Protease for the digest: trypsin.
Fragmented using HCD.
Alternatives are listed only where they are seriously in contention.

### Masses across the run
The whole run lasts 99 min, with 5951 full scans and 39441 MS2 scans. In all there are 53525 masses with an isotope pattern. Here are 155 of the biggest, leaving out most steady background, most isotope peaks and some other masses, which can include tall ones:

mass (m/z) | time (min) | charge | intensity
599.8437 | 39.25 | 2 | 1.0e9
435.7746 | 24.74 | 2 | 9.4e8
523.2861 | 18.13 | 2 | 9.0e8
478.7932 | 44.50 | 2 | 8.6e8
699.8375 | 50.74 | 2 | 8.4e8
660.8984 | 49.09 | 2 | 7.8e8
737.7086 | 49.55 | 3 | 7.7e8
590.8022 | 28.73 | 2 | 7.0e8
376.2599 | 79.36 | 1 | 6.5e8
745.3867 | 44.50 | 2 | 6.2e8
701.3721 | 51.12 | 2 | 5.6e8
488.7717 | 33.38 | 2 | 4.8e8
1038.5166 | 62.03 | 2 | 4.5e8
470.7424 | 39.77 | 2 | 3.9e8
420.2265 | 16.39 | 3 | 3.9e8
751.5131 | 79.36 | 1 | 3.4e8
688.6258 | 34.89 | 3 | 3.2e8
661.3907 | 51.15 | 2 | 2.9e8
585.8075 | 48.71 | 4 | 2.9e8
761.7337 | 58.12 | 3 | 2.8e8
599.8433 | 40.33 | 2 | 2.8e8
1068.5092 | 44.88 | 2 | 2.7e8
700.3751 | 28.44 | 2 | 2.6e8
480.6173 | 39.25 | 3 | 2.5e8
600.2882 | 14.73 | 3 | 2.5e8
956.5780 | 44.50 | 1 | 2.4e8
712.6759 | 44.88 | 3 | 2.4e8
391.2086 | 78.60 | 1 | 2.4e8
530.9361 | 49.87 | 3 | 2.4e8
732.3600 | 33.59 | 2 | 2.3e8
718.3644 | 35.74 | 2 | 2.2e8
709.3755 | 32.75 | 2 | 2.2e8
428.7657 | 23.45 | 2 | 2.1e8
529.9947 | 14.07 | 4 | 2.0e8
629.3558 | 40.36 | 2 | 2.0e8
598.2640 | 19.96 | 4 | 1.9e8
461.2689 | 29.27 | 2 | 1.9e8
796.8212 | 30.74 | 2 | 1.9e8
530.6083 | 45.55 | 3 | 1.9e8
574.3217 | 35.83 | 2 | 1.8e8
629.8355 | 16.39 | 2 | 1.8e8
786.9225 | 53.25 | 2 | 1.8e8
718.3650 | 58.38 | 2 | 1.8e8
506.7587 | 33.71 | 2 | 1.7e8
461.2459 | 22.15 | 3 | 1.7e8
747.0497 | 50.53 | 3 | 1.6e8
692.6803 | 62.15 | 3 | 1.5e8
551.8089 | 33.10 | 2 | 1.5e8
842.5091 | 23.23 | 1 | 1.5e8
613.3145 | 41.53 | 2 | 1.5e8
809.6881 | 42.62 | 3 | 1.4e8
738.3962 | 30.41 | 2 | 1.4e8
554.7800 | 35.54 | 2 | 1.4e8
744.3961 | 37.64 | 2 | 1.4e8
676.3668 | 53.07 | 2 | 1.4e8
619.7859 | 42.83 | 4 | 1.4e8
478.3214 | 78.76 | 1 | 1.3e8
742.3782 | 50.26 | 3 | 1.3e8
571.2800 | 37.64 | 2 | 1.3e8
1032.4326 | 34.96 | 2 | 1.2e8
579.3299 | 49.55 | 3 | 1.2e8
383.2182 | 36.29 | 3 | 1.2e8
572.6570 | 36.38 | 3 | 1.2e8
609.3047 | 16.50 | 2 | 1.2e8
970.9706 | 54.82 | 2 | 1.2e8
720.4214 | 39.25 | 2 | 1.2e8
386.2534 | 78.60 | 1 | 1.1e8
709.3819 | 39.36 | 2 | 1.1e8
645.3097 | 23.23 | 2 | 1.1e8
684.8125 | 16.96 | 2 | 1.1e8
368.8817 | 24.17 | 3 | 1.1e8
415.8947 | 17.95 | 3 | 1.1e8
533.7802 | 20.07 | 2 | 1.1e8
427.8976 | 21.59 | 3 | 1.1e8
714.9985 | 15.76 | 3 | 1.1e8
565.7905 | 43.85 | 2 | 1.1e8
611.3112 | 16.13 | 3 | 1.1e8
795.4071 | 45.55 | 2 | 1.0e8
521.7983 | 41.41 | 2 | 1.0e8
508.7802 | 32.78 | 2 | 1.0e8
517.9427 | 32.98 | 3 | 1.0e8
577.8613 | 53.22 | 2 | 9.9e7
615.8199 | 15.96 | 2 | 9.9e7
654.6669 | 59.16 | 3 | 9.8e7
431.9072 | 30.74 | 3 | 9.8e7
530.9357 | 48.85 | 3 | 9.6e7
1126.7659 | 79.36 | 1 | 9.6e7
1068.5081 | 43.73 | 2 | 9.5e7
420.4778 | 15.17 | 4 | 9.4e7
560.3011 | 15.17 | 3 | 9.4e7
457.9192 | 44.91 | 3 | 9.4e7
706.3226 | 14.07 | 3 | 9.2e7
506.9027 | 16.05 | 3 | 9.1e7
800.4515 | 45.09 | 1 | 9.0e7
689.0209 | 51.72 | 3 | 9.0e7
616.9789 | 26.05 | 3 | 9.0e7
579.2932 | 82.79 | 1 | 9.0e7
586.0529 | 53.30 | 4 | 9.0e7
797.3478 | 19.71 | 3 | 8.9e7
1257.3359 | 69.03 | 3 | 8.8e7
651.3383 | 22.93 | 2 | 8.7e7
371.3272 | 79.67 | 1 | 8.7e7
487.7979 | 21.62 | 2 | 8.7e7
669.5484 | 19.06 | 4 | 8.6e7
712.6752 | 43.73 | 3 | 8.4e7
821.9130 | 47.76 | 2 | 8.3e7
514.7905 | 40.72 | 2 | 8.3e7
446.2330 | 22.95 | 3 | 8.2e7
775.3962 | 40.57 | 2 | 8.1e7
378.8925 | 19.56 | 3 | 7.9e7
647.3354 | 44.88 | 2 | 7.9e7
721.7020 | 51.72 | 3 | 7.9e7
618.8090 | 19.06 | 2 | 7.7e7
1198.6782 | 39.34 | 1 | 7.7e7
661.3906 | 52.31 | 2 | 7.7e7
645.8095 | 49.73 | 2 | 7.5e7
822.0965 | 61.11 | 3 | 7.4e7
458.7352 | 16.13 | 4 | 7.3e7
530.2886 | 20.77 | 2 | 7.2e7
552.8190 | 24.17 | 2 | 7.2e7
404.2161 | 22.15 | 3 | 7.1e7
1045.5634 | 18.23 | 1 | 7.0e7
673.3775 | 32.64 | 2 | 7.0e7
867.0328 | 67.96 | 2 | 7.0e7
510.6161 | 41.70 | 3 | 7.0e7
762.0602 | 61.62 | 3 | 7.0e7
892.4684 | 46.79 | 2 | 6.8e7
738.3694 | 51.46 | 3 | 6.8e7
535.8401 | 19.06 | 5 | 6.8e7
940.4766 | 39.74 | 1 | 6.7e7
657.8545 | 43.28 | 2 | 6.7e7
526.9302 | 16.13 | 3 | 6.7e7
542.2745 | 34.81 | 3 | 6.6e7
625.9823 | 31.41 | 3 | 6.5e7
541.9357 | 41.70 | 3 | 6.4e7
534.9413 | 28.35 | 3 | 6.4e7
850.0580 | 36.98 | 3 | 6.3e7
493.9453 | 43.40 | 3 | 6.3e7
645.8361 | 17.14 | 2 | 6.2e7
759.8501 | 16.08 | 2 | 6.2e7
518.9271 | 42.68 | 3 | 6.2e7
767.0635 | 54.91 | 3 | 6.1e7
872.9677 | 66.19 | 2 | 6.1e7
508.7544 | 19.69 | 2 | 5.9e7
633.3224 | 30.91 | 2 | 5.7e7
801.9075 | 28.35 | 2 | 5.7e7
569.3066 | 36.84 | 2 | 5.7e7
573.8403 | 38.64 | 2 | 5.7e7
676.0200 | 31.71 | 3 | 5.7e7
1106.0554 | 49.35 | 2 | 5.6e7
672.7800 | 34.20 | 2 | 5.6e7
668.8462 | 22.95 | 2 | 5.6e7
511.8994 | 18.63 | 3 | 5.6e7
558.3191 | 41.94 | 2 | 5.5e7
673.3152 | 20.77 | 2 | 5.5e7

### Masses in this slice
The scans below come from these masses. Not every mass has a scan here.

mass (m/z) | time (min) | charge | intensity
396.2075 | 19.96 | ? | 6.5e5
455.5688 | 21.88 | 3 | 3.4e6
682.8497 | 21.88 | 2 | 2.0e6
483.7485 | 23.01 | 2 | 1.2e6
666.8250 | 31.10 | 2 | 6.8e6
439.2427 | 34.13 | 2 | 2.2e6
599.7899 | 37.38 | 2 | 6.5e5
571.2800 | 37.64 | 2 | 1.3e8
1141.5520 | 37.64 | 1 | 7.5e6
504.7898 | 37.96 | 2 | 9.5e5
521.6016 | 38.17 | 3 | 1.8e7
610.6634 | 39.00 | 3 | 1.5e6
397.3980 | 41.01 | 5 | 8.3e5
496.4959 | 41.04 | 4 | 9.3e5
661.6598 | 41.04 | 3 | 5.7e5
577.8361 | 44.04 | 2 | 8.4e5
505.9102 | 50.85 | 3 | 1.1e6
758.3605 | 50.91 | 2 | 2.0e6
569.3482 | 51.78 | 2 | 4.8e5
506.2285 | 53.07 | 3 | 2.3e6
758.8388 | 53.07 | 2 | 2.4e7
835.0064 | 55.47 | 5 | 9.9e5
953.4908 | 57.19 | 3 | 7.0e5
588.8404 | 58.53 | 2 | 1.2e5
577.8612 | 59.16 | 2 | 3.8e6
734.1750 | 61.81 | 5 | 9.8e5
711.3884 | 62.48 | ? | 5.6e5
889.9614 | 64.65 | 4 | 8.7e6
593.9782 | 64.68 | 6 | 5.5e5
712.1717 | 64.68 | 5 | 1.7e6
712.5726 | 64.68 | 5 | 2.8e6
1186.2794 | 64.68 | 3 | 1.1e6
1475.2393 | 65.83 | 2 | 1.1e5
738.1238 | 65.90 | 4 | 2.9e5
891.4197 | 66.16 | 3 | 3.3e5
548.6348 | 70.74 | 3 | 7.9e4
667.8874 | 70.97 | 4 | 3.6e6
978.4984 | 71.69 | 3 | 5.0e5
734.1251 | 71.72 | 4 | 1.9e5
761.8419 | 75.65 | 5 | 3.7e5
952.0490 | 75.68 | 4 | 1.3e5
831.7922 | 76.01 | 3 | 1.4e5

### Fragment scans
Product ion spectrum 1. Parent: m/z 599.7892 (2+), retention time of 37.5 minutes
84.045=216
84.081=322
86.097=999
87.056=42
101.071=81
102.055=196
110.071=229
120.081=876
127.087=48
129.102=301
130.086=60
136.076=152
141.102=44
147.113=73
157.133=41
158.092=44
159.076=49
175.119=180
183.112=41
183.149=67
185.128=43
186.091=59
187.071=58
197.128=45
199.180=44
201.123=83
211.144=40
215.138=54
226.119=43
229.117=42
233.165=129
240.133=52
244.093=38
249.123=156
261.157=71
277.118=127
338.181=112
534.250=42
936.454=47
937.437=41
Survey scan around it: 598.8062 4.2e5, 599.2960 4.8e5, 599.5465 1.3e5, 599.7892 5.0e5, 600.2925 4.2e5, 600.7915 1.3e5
Top hit: FEAFGLSE(cam)NK
Confidence in the match: uncertain, 40%
Close rivals: something unlisted (uncertain, 60%)
Peaks accounted for: 147.113 y1 | 261.157 y2 | 534.250 y4 | 277.118 b2 | 129.102 y1-H2O | 130.086 y1-NH3 | 249.123 a2 | 183.112 internal LS-H2O | 201.123 internal LS | 84.045 imm(E-H2O) | 84.081 imm(K-NH3) | 86.097 imm(L/I) | 87.056 imm(N) | 102.055 imm(E) | 120.081 imm(F)

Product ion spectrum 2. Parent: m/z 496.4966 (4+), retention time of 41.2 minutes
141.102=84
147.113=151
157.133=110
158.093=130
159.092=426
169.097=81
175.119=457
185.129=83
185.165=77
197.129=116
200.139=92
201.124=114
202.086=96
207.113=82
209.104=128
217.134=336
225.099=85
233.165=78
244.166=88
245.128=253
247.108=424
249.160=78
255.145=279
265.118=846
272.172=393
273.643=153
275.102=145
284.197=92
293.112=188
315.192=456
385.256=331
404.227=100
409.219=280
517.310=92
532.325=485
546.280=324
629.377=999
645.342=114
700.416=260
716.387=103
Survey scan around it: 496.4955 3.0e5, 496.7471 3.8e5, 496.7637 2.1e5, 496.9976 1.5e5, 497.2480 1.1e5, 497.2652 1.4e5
Top hit: KSEHAHYLDWAVHSFR
Confidence in the match: probable, 90%
Close rivals: none
Peaks accounted for: 175.119 y1 | 409.219 y3 | 546.280 y4 | 273.643 y4++ | 645.342 y5 | 716.387 y6 | 158.093 y1-NH3 | 159.092 imm(W)
Apparently also in the isolation window: EYAPFLPR, charge 2, m/z 496.76; its peaks: 272.172 y2 | 293.112 b2 | 385.256 y3 | 532.325 y4 | 629.377 y5 | 700.416 y6

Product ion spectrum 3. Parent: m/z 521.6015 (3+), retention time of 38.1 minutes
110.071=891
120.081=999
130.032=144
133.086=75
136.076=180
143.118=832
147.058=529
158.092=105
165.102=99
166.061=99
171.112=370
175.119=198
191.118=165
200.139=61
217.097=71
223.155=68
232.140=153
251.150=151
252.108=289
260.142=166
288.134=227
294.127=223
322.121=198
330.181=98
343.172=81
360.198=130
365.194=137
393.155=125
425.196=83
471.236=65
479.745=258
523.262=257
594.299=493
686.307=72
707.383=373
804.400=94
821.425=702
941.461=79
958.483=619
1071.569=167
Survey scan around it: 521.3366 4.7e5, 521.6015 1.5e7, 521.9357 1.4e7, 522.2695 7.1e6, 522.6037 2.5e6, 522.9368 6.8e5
Top hit: VAFC(pam)IHNIAYQGR
Confidence in the match: favoured, 70%
Close rivals: something unlisted (outside chance, 30%)
Peaks accounted for: 175.119 y1 | 232.140 y2 | 360.198 y3 | 523.262 y4 | 594.299 y5 | 707.383 y6 | 821.425 y7 | 958.483 y8 | 479.745 y8++ | 1071.569 y9 | 171.112 b2 | 158.092 y1-NH3 | 343.172 y3-NH3 | 804.400 y7-NH3 | 941.461 y8-NH3 | 471.236 y8-NH3++ | 143.118 a2 | 223.155 internal IH-CO | 251.150 internal IH | 252.108 internal HN | 294.127 internal FC(pam)-CO | 322.121 internal FC(pam) | 365.194 internal IHN | 393.155 internal AFC(pam) | 425.196 internal C(pam)IH | 110.071 imm(H) | 120.081 imm(F) | 136.076 imm(Y)

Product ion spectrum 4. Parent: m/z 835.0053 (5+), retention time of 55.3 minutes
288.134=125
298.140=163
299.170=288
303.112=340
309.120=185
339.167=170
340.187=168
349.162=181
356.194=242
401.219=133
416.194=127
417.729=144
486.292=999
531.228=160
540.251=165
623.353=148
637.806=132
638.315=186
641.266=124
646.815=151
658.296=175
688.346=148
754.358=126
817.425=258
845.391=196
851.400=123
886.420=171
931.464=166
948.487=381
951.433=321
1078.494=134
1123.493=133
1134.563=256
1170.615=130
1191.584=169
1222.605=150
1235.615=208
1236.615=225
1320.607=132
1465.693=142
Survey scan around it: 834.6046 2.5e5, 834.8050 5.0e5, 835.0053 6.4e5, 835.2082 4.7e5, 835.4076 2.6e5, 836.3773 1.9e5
Top hit: unknown

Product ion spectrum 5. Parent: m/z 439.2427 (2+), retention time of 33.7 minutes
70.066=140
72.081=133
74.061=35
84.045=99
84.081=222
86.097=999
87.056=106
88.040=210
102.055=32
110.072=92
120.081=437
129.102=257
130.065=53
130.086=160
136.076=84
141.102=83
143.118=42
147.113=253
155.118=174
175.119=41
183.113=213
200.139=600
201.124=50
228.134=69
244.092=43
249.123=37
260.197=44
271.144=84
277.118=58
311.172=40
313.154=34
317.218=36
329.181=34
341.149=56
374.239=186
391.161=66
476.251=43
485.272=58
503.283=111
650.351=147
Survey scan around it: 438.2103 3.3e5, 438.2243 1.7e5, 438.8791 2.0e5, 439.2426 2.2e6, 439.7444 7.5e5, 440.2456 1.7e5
Top hit: NLFEGGIK
Confidence in the match: secure, 99%
Close rivals: none
Peaks accounted for: 147.113 y1 | 260.197 y2 | 317.218 y3 | 374.239 y4 | 503.283 y5 | 650.351 y6 | 228.134 b2 | 129.102 y1-H2O | 130.086 y1-NH3 | 485.272 y5-H2O | 87.056 a1 | 200.139 a2 | 244.092 internal EGG | 249.123 internal FE-CO | 277.118 internal FE | 391.161 internal FEGG | 84.045 imm(E-H2O) | 84.081 imm(K-NH3) | 86.097 imm(L/I) | 102.055 imm(E) | 120.081 imm(F)

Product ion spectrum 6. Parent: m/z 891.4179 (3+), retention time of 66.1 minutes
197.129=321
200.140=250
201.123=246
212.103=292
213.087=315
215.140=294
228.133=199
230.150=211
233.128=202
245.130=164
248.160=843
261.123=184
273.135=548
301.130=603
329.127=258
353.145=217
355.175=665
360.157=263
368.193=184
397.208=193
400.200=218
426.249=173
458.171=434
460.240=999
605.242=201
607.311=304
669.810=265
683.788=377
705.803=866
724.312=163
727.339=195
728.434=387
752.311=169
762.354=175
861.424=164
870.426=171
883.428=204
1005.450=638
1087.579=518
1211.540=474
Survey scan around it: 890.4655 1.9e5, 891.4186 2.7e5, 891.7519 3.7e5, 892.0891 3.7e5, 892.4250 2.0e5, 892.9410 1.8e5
Top hit: YPIGVSSEGDITELPGC(pam)EFFPDTK
Confidence in the match: uncertain, 40%
Close rivals: something unlisted (uncertain, 60%)
Peaks accounted for: 248.160 y2 | 460.240 y4 | 607.311 y5 | 883.428 y7 | 1211.540 y10 | 727.339 y12++ | 261.123 b2 | 1005.450 b10 | 230.150 y2-H2O | 233.128 a2 | 329.127 internal PGC(pam) | 360.157 internal FPD | 397.208 internal ELPG | 458.171 internal PGC(pam)E | 605.242 internal PGC(pam)EF | 752.311 internal PGC(pam)EFF

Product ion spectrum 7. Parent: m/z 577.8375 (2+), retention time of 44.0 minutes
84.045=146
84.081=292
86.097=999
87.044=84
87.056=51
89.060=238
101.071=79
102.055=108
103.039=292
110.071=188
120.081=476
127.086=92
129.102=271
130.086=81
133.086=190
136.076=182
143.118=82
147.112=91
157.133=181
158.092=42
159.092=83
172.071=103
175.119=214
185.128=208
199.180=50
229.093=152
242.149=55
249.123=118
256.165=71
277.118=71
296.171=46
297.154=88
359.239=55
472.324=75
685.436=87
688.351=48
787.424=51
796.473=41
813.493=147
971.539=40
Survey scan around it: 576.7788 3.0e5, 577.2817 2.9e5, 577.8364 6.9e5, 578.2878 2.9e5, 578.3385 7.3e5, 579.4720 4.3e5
Top hit: GNGIQNVLALR
Confidence in the match: secure, 99%
Close rivals: none
Peaks accounted for: 175.119 y1 | 359.239 y3 | 472.324 y4 | 685.436 y6 | 813.493 y7 | 172.071 b2 | 229.093 b3 | 158.092 y1-NH3 | 796.473 y7-NH3 | 84.045 imm(Q-NH3) | 86.097 imm(L/I) | 87.056 imm(N) | 101.071 imm(Q)

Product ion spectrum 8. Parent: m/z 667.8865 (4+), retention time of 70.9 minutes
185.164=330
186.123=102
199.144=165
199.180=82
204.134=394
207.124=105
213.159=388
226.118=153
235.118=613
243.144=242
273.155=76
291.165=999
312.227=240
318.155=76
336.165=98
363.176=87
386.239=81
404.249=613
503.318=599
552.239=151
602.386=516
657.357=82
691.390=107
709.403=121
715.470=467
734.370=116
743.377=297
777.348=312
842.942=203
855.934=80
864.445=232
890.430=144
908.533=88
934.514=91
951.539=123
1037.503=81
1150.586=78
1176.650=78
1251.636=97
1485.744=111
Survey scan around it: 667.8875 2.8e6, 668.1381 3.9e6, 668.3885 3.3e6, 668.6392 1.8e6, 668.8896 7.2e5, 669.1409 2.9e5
Top hit: AK(carb)PHTIFLPQHIDADLILVVLSGK
Confidence in the match: favoured, 65%
Close rivals: (carb)-AKPHTIFLPQHIDADLILVVLSGK (outside chance, 25%); something unlisted (outside chance, 10%)
Peaks accounted for (top candidate): 204.134 y2 | 291.165 y3 | 404.249 y4 | 503.318 y5 | 602.386 y6 | 715.470 y7 | 243.144 b2 | 691.390 b6 | 951.539 b8 | 1176.650 b10 | 657.357 b11++ | 864.445 b15++ | 186.123 y2-H2O | 273.155 y3-H2O | 386.239 y4-H2O | 226.118 b2-NH3 | 934.514 b8-NH3 | 855.934 b15-NH3++ | 185.164 internal LV-CO | 199.144 internal VV | 207.124 internal PH-CO | 213.159 internal LV | 235.118 internal PH | 312.227 internal LVV | 318.155 internal PHT-H2O | 336.165 internal PHT | 363.176 internal PQH | 709.403 internal PHTIFL

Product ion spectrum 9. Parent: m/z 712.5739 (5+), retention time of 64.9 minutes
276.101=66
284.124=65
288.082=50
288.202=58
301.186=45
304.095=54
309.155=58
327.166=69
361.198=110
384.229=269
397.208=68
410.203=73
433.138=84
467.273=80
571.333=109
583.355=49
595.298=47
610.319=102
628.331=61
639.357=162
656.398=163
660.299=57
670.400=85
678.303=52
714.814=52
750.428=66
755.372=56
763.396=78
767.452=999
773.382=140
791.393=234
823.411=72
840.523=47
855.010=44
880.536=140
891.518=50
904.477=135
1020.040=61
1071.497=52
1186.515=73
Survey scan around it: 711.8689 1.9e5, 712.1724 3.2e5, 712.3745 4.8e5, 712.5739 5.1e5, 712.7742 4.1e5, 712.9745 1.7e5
Top hit: IPAGTTSYLVNQDDEEDLRVVDFVIPVNRPGK selected as M+2
Confidence in the match: probable, 90%
Close rivals: none
Peaks accounted for: 301.186 y3 | 571.333 y5 | 670.400 y6 | 767.452 y7 | 384.229 y7++ | 880.536 y8 | 855.010 y15++ | 628.331 b7 | 791.393 b8 | 904.477 b9 | 750.428 y7-NH3 | 610.319 b7-H2O | 773.382 b8-H2O | 763.396 a8 | 327.166 internal PAGT | 467.273 internal PVNR

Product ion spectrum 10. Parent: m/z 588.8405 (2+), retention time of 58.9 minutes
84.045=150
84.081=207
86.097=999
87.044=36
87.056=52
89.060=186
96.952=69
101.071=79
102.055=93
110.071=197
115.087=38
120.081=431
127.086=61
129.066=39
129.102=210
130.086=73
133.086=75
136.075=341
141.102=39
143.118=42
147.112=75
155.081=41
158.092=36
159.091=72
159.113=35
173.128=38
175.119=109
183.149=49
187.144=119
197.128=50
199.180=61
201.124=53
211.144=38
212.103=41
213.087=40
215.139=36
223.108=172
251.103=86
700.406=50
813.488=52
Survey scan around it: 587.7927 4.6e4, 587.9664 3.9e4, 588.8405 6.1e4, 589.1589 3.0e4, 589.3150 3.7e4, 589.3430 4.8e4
Top hit: SYILNQLLGR
Confidence in the match: probable, 90%
Close rivals: none
Peaks accounted for: 175.119 y1 | 700.406 y6 | 813.488 y7 | 251.103 b2 | 158.092 y1-NH3 | 223.108 a2 | 84.045 imm(Q-NH3) | 86.097 imm(L/I) | 87.056 imm(N) | 101.071 imm(Q) | 136.075 imm(Y)

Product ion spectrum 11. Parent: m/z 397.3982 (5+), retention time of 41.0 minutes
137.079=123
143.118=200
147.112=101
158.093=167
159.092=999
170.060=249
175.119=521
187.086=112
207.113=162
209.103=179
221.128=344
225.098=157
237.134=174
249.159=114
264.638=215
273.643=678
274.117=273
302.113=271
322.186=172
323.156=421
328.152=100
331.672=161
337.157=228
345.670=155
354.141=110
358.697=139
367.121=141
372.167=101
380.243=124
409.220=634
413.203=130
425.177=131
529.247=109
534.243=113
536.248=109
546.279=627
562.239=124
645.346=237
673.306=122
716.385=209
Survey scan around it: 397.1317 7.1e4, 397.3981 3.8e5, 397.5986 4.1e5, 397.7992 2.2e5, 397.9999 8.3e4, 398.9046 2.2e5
The same neutral mass as scan 2, in a different charge state and at about the same time. Recurring here: that scan's y1, y3, y4, y4++, y5 and y6.
Top hit: KSEHAHYLDWAVHSFR
Confidence in the match: probable, 90%
Close rivals: none
Peaks accounted for: 175.119 y1 | 322.186 y2 | 409.220 y3 | 546.279 y4 | 273.643 y4++ | 645.346 y5 | 716.385 y6 | 358.697 y6++ | 345.670 b6++ | 158.093 y1-NH3 | 529.247 y4-NH3 | 264.638 y4-H2O++ | 328.152 b3-NH3 | 536.248 b5-NH3 | 673.306 b6-NH3 | 337.157 b6-NH3++ | 209.103 internal HA | 225.098 internal HS | 237.134 internal VH | 274.117 internal DW-CO | 302.113 internal DW | 354.141 internal SEH | 372.167 internal AHY | 425.177 internal SEHA | 159.092 imm(W)

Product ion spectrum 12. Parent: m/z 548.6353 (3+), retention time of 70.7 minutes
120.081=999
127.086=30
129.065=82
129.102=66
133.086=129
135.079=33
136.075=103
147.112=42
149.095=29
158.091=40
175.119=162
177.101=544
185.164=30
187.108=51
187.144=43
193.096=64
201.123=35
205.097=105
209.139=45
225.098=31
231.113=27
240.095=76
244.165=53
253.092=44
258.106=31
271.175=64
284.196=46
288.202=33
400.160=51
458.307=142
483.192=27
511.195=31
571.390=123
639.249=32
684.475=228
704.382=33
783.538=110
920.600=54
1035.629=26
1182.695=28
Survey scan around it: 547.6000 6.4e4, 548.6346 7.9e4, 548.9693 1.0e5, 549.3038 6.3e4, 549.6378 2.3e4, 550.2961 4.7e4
Top hit: GFEQFDHVLLGLLR
Confidence in the match: secure, 99%
Close rivals: none
Peaks accounted for: 175.119 y1 | 288.202 y2 | 458.307 y4 | 571.390 y5 | 684.475 y6 | 783.538 y7 | 920.600 y8 | 1035.629 y9 | 1182.695 y10 | 205.097 b2 | 158.091 y1-NH3 | 271.175 y2-NH3 | 177.101 a2 | 225.098 internal DH-CO | 240.095 internal EQ-H2O | 253.092 internal DH | 258.106 internal EQ | 284.196 internal LLG | 400.160 internal FDH | 120.081 imm(F)

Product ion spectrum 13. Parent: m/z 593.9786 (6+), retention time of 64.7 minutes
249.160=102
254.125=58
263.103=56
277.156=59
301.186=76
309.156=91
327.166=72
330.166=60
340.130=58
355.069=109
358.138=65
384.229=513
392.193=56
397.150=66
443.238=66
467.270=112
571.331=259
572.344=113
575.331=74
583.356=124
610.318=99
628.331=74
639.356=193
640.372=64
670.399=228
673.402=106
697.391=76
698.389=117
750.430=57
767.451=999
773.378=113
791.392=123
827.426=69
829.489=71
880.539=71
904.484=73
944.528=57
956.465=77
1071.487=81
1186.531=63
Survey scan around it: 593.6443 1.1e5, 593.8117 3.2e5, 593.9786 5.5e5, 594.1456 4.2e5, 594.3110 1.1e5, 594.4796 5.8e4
Top hit: IPAGTTSYLVNQDDEEDLRVVDFVIPVNRPGK selected as M+2
Confidence in the match: probable, 90%
Close rivals: none
Peaks accounted for: 301.186 y3 | 571.331 y5 | 670.399 y6 | 767.451 y7 | 384.229 y7++ | 880.539 y8 | 628.331 b7 | 791.392 b8 | 904.484 b9 | 750.430 y7-NH3 | 610.318 b7-H2O | 773.378 b8-H2O | 249.160 internal YL-CO | 263.103 internal DF | 277.156 internal YL | 327.166 internal PAGT | 358.138 internal NQD | 467.270 internal PVNR

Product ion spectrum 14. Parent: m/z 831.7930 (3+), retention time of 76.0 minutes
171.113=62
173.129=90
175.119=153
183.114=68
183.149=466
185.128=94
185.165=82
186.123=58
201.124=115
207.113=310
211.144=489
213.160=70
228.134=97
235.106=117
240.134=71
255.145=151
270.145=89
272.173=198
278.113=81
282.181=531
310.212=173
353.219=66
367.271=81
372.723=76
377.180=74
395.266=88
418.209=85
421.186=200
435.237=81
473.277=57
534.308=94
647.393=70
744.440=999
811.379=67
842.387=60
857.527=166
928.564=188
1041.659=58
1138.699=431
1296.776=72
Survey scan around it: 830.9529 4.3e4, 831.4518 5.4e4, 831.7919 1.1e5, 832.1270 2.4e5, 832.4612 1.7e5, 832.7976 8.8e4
Top hit: SFWINYVSSLSAPLAIPLVYPR
Confidence in the match: uncertain, 50%
Close rivals: SFWINYVSSISAPLAIPLVYPR (uncertain, 50%)
Peaks accounted for (top candidate): 175.119 y1 | 272.173 y2 | 435.237 y3 | 534.308 y4 | 647.393 y5 | 744.440 y6 | 372.723 y6++ | 857.527 y7 | 928.564 y8 | 1041.659 y9 | 1138.699 y10 | 1296.776 y12 | 235.106 b2 | 421.186 b3 | 811.379 b6 | 255.145 y2-NH3 | 418.209 y3-NH3 | 207.113 a2 | 173.129 internal SL-CO | 183.114 internal SL-H2O | 183.149 internal PL-CO | 185.128 internal LA | 185.165 internal LV-CO | 201.124 internal SL | 211.144 internal PL | 213.160 internal LV | 228.134 internal IN | 278.113 internal NY | 282.181 internal APL | 310.212 internal PLV | 353.219 internal APLA | 377.180 internal NYV | 395.266 internal PLAI | 473.277 internal PLVY

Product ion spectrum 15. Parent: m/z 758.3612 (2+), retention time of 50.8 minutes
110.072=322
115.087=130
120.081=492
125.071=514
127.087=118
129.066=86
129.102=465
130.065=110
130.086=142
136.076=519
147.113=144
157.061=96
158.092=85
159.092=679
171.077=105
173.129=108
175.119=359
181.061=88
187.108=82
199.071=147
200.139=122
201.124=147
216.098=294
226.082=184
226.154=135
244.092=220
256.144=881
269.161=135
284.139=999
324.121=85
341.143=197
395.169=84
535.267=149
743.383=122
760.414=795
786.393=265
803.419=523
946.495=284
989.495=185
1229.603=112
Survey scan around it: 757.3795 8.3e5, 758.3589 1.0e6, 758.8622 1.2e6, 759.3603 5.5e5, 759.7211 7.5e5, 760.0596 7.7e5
Top hit: NEPWWPK(carb)MQTR
Confidence in the match: probable, 90%
Close rivals: none
Peaks accounted for: 175.119 y1 | 535.267 y4 | 803.419 y6 | 989.495 y7 | 244.092 b2 | 341.143 b3 | 158.092 y1-NH3 | 786.393 y6-NH3 | 226.082 b2-H2O | 324.121 b3-NH3 | 216.098 a2 | 159.092 imm(W)

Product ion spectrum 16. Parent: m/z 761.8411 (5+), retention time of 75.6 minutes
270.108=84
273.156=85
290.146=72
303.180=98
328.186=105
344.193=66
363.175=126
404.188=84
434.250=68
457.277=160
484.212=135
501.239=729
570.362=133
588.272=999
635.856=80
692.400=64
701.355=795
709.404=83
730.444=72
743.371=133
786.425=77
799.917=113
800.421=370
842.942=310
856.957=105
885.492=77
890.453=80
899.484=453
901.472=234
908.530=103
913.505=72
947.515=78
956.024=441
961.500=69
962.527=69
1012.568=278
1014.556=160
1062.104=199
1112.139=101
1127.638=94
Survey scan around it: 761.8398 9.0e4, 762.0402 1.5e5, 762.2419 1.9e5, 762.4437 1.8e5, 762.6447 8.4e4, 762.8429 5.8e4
Top hit: AKPHTIFLPQHIDADLILVVLSGKAILTVLSPNDR
Confidence in the match: secure, 99%
Close rivals: none
Peaks accounted for: 290.146 y2 | 404.188 y3 | 501.239 y4 | 588.272 y5 | 701.355 y6 | 800.421 y7 | 901.472 y8 | 1014.556 y9 | 1127.638 y10 | 434.250 b4 | 908.530 b8 | 635.856 b11++ | 692.400 b12++ | 842.942 b15++ | 899.484 b16++ | 956.024 b17++ | 1012.568 b18++ | 1062.104 b19++ | 484.212 y4-NH3 | 947.515 b17-NH3++ | 273.156 internal SGK | 344.193 internal SGKA | 363.175 internal PQH | 709.404 internal PHTIFL

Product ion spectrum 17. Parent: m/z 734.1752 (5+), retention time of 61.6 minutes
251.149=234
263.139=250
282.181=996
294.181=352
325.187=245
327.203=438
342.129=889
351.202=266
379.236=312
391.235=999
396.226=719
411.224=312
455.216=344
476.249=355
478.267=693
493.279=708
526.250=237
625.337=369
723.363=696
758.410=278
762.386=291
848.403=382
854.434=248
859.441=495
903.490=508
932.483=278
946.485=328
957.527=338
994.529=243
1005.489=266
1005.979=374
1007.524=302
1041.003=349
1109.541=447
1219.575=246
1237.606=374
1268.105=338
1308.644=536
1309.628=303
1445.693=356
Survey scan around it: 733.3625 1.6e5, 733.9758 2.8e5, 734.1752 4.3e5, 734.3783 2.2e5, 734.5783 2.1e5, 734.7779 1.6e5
Top hit: VPPLANPLAEKPDEIASNISYHAQYSPHFSPFK selected as M+2
Confidence in the match: probable, 95%
Close rivals: VPPLAN(deam)PLAEKPDEIASNISYHAQYSPHFSPFK selected as M+1 (outside chance, 5%)
Peaks accounted for (top candidate): 391.235 y3 | 478.267 y4 | 625.337 y5 | 762.386 y6 | 859.441 y7 | 946.485 y8 | 1109.541 y9 | 1237.606 y10 | 1308.644 y11 | 1445.693 y12 | 723.363 y12++ | 848.403 y14++ | 1005.489 y17++ | 1041.003 y18++ | 1219.575 y21++ | 1268.105 y22++ | 294.181 b3 | 282.181 internal PLA | 325.187 internal NPL | 342.129 internal PDE | 379.236 internal PPLA | 396.226 internal PLAN | 411.224 internal PLAE | 455.216 internal PDEI | 493.279 internal PPLAN | 526.250 internal PDEIA

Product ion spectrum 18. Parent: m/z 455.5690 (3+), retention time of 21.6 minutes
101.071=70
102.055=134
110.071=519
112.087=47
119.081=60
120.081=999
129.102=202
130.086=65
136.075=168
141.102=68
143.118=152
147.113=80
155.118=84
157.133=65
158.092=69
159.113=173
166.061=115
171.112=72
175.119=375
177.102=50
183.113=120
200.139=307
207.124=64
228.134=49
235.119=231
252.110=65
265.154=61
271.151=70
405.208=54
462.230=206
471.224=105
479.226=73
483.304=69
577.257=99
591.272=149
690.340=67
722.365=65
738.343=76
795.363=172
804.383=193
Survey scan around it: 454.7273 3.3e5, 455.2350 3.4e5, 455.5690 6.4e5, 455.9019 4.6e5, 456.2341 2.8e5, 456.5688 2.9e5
Top hit: NLVPHNIDGTER
Confidence in the match: secure, 99%
Close rivals: none
Peaks accounted for: 175.119 y1 | 405.208 y3 | 462.230 y4 | 577.257 y5 | 690.340 y6 | 804.383 y7 | 471.224 y8++ | 228.134 b2 | 158.092 y1-NH3 | 200.139 a2 | 102.055 imm(E) | 110.071 imm(H) | 112.087 imm(R-NH3)

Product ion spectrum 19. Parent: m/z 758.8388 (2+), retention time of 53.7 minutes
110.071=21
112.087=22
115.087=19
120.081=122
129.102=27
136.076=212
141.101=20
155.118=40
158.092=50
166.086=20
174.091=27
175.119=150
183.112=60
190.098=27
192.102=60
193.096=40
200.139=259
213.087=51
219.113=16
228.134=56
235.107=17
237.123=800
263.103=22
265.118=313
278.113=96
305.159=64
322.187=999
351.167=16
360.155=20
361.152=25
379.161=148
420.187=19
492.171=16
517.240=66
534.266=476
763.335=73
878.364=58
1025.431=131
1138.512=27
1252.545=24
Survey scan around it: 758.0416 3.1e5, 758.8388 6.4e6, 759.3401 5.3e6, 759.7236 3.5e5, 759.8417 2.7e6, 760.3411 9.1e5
Top hit: TYNIFDNDPDFR
Confidence in the match: secure, 99%
Close rivals: none
Peaks accounted for: 175.119 y1 | 322.187 y2 | 534.266 y4 | 763.335 y6 | 878.364 y7 | 1025.431 y8 | 1138.512 y9 | 265.118 b2 | 379.161 b3 | 158.092 y1-NH3 | 305.159 y2-NH3 | 420.187 y3-NH3 | 517.240 y4-NH3 | 361.152 b3-H2O | 237.123 a2 | 351.167 a3 | 200.139 internal NI-CO | 213.087 internal DP | 228.134 internal NI | 235.107 internal FD-CO | 263.103 internal FD | 278.113 internal YN | 360.155 internal PDF | 492.171 internal FDND | 112.087 imm(R-NH3) | 120.081 imm(F) | 136.076 imm(Y)

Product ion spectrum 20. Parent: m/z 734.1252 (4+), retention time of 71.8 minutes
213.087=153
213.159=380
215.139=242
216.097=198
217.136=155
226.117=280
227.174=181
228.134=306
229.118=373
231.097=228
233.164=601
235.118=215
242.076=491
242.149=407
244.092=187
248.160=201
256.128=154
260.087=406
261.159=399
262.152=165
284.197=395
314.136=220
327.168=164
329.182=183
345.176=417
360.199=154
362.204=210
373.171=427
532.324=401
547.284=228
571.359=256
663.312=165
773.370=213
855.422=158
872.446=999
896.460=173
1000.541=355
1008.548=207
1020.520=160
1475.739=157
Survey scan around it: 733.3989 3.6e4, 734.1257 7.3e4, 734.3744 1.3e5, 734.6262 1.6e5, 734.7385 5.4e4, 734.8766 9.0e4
Top hit: GSDILGAVTETVSDIGSSMIKPIDNANTK
Confidence in the match: probable, 90%
Close rivals: none
Peaks accounted for: 248.160 y2 | 362.204 y3 | 547.284 y5 | 872.446 y8 | 1000.541 y9 | 1475.739 y14 | 260.087 b3 | 373.171 b4 | 345.176 y3-NH3 | 855.422 y8-NH3 | 242.076 b3-H2O | 228.134 internal GAV | 242.149 internal LGA | 284.197 internal ILG | 329.182 internal GAVT

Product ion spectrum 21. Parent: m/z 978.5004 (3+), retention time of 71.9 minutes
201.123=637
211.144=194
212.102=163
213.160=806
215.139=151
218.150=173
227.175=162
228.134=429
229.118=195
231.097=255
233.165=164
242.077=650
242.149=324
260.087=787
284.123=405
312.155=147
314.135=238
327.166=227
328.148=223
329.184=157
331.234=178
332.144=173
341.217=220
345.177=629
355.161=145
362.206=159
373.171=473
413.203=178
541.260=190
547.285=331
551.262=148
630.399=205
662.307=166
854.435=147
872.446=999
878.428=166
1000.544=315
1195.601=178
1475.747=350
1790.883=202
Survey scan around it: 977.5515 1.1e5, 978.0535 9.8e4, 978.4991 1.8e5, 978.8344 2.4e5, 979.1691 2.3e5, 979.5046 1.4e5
Same neutral mass as scan 20, in a different charge state and at about the same time. Recurring here: scan 20's b3, b4, y3, y5, y8, y9 and y14.
Top hit: GSDILGAVTETVSDIGSSMIKPIDNANTK
Confidence in the match: probable, 90%
Close rivals: none
Peaks accounted for: 362.206 y3 | 547.285 y5 | 662.307 y6 | 872.446 y8 | 1000.544 y9 | 1475.747 y14 | 1790.883 y17 | 260.087 b3 | 373.171 b4 | 345.177 y3-NH3 | 854.435 y8-H2O | 242.077 b3-H2O | 355.161 b4-H2O | 201.123 internal VT | 211.144 internal PI | 227.175 internal IL | 228.134 internal GAV | 229.118 internal DI | 231.097 internal TE | 242.149 internal LGA | 314.135 internal TET-H2O | 329.184 internal GAVT | 332.144 internal TET | 341.217 internal LGAV

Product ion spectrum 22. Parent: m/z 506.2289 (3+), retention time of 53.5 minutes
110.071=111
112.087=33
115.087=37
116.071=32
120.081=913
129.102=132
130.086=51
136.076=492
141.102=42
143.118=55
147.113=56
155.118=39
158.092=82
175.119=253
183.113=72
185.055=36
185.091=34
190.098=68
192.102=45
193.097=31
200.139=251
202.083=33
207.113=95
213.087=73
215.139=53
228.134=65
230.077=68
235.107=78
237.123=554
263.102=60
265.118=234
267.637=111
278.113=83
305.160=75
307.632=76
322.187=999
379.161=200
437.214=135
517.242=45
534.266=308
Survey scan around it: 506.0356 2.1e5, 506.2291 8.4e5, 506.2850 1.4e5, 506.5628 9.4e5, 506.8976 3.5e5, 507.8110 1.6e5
The same neutral mass as scan 19, at another charge and at about the same time. Recurring here: that scan's b2, b3, y1, y2 and y4.
Top hit: TYNIFDNDPDFR
Confidence in the match: secure, 99%
Close rivals: none
Peaks accounted for: 175.119 y1 | 322.187 y2 | 437.214 y3 | 534.266 y4 | 267.637 y4++ | 265.118 b2 | 379.161 b3 | 158.092 y1-NH3 | 305.160 y2-NH3 | 517.242 y4-NH3 | 237.123 a2 | 185.091 internal DP-CO | 200.139 internal NI-CO | 202.083 internal DN-CO | 213.087 internal DP | 228.134 internal NI | 230.077 internal DN | 235.107 internal FD-CO | 263.102 internal FD | 278.113 internal YN | 112.087 imm(R-NH3) | 120.081 imm(F) | 136.076 imm(Y)

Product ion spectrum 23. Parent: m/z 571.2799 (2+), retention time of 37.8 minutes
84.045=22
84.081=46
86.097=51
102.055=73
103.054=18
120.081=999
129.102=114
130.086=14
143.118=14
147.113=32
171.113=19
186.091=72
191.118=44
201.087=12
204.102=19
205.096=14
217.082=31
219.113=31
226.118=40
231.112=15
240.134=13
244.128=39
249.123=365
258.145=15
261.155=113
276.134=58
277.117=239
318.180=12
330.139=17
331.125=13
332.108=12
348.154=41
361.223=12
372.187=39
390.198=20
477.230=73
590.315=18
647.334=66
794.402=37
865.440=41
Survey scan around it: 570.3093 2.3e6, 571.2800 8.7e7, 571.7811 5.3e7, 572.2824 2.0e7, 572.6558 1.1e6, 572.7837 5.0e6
Top hit: FEAFGLSENK
Confidence in the match: secure, 99%
Close rivals: none
Peaks accounted for: 147.113 y1 | 261.155 y2 | 390.198 y3 | 477.230 y4 | 590.315 y5 | 647.334 y6 | 794.402 y7 | 865.440 y8 | 277.117 b2 | 348.154 b3 | 129.102 y1-H2O | 130.086 y1-NH3 | 244.128 y2-NH3 | 372.187 y3-H2O | 249.123 a2 | 143.118 internal GL-CO | 171.113 internal GL | 191.118 internal AF-CO | 201.087 internal EA | 205.096 internal FG | 217.082 internal SE | 219.113 internal AF | 240.134 internal GLS-H2O | 258.145 internal GLS | 276.134 internal AFG | 318.180 internal FGL | 331.125 internal SEN | 84.045 imm(E-H2O) | 84.081 imm(K-NH3) | 86.097 imm(L/I) | 102.055 imm(E) | 120.081 imm(F)

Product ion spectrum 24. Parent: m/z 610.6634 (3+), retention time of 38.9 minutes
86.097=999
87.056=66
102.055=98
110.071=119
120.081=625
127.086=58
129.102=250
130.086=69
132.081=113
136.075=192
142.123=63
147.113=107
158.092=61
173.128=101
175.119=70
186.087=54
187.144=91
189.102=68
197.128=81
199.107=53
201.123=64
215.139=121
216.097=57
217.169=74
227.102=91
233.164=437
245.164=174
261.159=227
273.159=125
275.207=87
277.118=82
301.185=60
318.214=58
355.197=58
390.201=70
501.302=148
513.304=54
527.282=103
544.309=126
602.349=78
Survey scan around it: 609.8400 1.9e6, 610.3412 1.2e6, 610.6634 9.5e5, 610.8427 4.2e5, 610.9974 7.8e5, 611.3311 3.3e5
Top hit: LTNAETVSLLQYHAAAK
Confidence in the match: uncertain, 60%
Close rivals: something unlisted (uncertain, 40%)
Peaks accounted for: 147.113 y1 | 215.139 b2 | 129.102 y1-H2O | 130.086 y1-NH3 | 201.123 y2-NH3 | 197.128 b2-H2O | 187.144 a2 | 301.185 a3 | 86.097 imm(L/I) | 87.056 imm(N) | 102.055 imm(E) | 110.071 imm(H) | 136.075 imm(Y)

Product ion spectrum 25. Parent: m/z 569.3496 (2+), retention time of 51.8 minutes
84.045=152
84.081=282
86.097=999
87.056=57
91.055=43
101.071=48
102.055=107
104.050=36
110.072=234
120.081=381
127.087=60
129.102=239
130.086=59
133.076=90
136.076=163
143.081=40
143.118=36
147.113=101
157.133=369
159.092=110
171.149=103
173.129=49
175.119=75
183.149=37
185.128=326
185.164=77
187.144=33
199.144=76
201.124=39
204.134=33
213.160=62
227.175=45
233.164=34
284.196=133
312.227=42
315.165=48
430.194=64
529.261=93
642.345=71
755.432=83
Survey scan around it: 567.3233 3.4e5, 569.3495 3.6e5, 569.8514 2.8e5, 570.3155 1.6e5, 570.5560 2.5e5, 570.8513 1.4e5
Top hit: AIVVLLVN(-nh3)EGK
Confidence in the match: favoured, 75%
Close rivals: something unlisted (outside chance, 25%)
Peaks accounted for: 147.113 y1 | 204.134 y2 | 430.194 y4 | 529.261 y5 | 642.345 y6 | 755.432 y7 | 185.128 b2 | 284.196 b3 | 129.102 y1-H2O | 130.086 y1-NH3 | 315.165 y3-H2O | 157.133 a2 | 171.149 internal VV-CO | 185.164 internal IV-CO | 199.144 internal VV | 213.160 internal IV | 227.175 internal LL | 312.227 internal IVV | 84.045 imm(E-H2O) | 84.081 imm(K-NH3) | 86.097 imm(L/I) | 102.055 imm(E)

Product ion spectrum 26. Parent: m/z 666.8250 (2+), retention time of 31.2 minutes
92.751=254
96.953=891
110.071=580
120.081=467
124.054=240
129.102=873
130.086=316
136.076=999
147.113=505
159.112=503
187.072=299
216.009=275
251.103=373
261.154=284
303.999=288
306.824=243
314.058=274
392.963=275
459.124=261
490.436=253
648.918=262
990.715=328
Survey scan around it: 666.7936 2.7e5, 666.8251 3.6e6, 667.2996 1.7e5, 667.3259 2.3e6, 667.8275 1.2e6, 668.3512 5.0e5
Top hit: unassigned

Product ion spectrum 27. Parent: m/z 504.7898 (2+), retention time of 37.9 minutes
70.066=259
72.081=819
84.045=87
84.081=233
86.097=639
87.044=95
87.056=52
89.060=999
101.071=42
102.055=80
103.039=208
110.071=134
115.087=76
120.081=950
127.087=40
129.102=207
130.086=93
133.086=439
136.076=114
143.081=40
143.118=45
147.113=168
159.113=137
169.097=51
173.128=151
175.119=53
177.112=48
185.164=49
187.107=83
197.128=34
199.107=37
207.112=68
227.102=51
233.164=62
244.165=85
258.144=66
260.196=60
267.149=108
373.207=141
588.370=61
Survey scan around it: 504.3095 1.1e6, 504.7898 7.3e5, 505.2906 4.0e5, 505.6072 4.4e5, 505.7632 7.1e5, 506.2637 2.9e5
Top hit: VSSFASGLLK
Confidence in the match: probable, 90%
Close rivals: none
Peaks accounted for: 147.113 y1 | 260.196 y2 | 588.370 y6 | 187.107 b2 | 129.102 y1-H2O | 130.086 y1-NH3 | 169.097 b2-H2O | 159.113 a2 | 258.144 internal SGL | 72.081 imm(V) | 84.081 imm(K-NH3) | 86.097 imm(L/I) | 120.081 imm(F)

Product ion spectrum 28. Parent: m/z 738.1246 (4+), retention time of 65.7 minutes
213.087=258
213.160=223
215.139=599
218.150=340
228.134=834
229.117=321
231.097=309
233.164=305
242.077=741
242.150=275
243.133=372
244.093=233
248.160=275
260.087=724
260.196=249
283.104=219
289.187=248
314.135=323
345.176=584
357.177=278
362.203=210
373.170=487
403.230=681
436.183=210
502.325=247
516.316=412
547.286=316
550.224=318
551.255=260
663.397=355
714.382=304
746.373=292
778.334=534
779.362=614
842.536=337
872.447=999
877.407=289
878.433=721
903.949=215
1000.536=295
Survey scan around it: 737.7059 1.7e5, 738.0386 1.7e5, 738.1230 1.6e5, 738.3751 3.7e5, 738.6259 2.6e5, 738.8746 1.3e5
Compared with scan 21, the neutral mass is about 15.99 Da heavier. Recurring here: scan 21's b3, b4, y3, y5, y8 and y9.
Top hit: GSDILGAVTETVSDIGSSM(ox)IKPIDNANTK
Confidence in the match: probable, 90%
Close rivals: none
Peaks accounted for: 248.160 y2 | 362.203 y3 | 547.286 y5 | 872.447 y8 | 1000.536 y9 | 746.373 y14++ | 903.949 y17++ | 260.087 b3 | 373.170 b4 | 345.176 y3-NH3 | 714.382 y14-CH4SO++ | 242.077 b3-H2O | 228.134 internal GAV | 242.150 internal LGA

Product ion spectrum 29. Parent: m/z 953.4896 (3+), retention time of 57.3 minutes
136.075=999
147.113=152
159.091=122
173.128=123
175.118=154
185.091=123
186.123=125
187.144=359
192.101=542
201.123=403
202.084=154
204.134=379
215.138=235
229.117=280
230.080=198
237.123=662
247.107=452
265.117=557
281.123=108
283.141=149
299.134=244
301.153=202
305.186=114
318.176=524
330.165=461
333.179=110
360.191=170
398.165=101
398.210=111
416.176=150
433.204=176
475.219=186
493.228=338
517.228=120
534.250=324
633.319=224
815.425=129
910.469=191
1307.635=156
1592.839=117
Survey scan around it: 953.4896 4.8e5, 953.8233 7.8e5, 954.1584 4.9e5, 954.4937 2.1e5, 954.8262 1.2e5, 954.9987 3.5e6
Top hit: YTIDLPSNVNEIRPGQDITVVTDNGK
Confidence in the match: probable, 90%
Close rivals: none
Peaks accounted for: 147.113 y1 | 204.134 y2 | 318.176 y3 | 433.204 y4 | 534.250 y5 | 633.319 y6 | 265.117 b2 | 493.228 b4 | 186.123 y2-H2O | 301.153 y3-NH3 | 416.176 y4-NH3 | 517.228 y5-NH3 | 815.425 y8-H2O | 247.107 b2-H2O | 360.191 b3-H2O | 475.219 b4-H2O | 237.123 a2 | 173.128 internal TV-CO | 185.091 internal PS | 187.144 internal TI-CO | 201.123 internal TV | 202.084 internal SN | 215.138 internal TI | 229.117 internal ID | 281.123 internal PSN-H2O | 283.141 internal PGQ | 299.134 internal PSN | 330.165 internal TID | 398.165 internal PGQD | 136.075 imm(Y)

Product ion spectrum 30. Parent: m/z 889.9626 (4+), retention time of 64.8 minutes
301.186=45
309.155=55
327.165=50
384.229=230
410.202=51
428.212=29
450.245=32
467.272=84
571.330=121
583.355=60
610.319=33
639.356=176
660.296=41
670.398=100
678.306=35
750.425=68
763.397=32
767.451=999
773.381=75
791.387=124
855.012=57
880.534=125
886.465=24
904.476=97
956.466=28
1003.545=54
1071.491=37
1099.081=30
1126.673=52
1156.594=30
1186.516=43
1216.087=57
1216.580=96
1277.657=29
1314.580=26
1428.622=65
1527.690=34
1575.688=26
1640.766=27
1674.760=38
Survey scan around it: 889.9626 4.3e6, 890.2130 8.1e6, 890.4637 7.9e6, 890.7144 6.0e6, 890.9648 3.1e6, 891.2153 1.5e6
Top hit: IPAGTTSYLVNQDDEEDLRVVDFVIPVNRPGK
Confidence in the match: probable, 90%
Close rivals: none
Peaks accounted for: 301.186 y3 | 571.330 y5 | 670.398 y6 | 767.451 y7 | 384.229 y7++ | 880.534 y8 | 1126.673 y10 | 855.012 y15++ | 1099.081 y19++ | 1156.594 y20++ | 1277.657 y22++ | 791.387 b8 | 904.476 b9 | 1003.545 b10 | 1216.087 b22++ | 750.425 y7-NH3 | 610.319 b7-H2O | 773.381 b8-H2O | 886.465 b9-H2O | 763.397 a8 | 327.165 internal PAGT | 428.212 internal PAGTT | 467.272 internal PVNR | 1216.580 b22++ iso1

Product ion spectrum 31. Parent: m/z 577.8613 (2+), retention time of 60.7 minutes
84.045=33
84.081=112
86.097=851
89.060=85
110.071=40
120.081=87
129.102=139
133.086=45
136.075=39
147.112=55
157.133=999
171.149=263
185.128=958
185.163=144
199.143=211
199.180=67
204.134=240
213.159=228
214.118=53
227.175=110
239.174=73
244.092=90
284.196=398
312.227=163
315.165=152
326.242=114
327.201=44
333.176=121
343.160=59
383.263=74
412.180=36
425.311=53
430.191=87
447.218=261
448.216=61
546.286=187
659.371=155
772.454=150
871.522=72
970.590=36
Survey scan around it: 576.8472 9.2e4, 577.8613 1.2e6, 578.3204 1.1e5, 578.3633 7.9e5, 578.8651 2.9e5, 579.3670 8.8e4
Top hit: AIVVLLVNEGK
Confidence in the match: secure, 99%
Close rivals: none
Peaks accounted for: 147.112 y1 | 204.134 y2 | 333.176 y3 | 447.218 y4 | 546.286 y5 | 659.371 y6 | 772.454 y7 | 871.522 y8 | 970.590 y9 | 185.128 b2 | 284.196 b3 | 383.263 b4 | 129.102 y1-H2O | 315.165 y3-H2O | 430.191 y4-NH3 | 157.133 a2 | 171.149 internal VV-CO | 185.163 internal IV-CO | 199.143 internal VV | 199.180 internal LL-CO | 213.159 internal IV | 214.118 internal VN | 227.175 internal LL | 244.092 internal NE | 312.227 internal IVV | 326.242 internal VLL | 327.201 internal LVN | 343.160 internal VNE | 425.311 internal IVVL | 84.045 imm(E-H2O) | 84.081 imm(K-NH3) | 86.097 imm(L/I)

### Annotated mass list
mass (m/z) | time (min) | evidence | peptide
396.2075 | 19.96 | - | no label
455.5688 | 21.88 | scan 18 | NLVPHNIDGTER
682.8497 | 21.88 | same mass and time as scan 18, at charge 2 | NLVPHNIDGTER
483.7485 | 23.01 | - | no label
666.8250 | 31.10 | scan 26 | no label
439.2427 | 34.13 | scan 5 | NLFEGGIK
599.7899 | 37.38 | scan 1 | FEAFGLSE(cam)NK (only a guess)
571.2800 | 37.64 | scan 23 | FEAFGLSENK
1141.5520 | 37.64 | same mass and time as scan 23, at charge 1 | FEAFGLSENK
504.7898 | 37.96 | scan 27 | VSSFASGLLK
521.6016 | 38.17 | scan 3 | VAFC(pam)IHNIAYQGR (uncertain)
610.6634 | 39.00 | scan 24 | LTNAETVSLLQYHAAAK (uncertain)
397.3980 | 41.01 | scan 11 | KSEHAHYLDWAVHSFR
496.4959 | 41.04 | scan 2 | KSEHAHYLDWAVHSFR
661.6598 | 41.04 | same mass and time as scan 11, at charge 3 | KSEHAHYLDWAVHSFR
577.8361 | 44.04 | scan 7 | GNGIQNVLALR
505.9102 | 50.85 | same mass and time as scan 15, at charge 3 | NEPWWPK(carb)MQTR
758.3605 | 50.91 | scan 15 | NEPWWPK(carb)MQTR
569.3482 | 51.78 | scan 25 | AIVVLLVN(-nh3)EGK (uncertain)
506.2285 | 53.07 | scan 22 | TYNIFDNDPDFR
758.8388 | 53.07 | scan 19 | TYNIFDNDPDFR
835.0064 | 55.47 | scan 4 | no label
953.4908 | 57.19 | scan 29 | YTIDLPSNVNEIRPGQDITVVTDNGK
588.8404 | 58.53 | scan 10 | SYILNQLLGR
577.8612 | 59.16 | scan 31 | AIVVLLVNEGK
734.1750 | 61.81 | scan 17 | VPPLANPLAEKPDEIASNISYHAQYSPHFSPFK selected as M+2
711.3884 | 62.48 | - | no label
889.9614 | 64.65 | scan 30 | IPAGTTSYLVNQDDEEDLRVVDFVIPVNRPGK
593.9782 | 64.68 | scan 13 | IPAGTTSYLVNQDDEEDLRVVDFVIPVNRPGK selected as M+2
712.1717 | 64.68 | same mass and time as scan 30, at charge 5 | IPAGTTSYLVNQDDEEDLRVVDFVIPVNRPGK
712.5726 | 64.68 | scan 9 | IPAGTTSYLVNQDDEEDLRVVDFVIPVNRPGK selected as M+2
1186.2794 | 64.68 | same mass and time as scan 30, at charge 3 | IPAGTTSYLVNQDDEEDLRVVDFVIPVNRPGK
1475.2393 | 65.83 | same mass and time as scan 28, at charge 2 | GSDILGAVTETVSDIGSSM(ox)IKPIDNANTK
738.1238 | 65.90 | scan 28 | GSDILGAVTETVSDIGSSM(ox)IKPIDNANTK
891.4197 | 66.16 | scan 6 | YPIGVSSEGDITELPGC(pam)EFFPDTK (only a guess)
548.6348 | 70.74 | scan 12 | GFEQFDHVLLGLLR
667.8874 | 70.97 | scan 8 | AK(carb)PHTIFLPQHIDADLILVVLSGK (site uncertain)
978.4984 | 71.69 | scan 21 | GSDILGAVTETVSDIGSSMIKPIDNANTK
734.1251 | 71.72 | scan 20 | GSDILGAVTETVSDIGSSMIKPIDNANTK
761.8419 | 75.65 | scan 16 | AKPHTIFLPQHIDADLILVVLSGKAILTVLSPNDR
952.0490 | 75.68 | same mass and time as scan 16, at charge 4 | AKPHTIFLPQHIDADLILVVLSGKAILTVLSPNDR
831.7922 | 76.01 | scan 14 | SFWINYVSSLSAPLAIPLVYPR (I or L uncertain)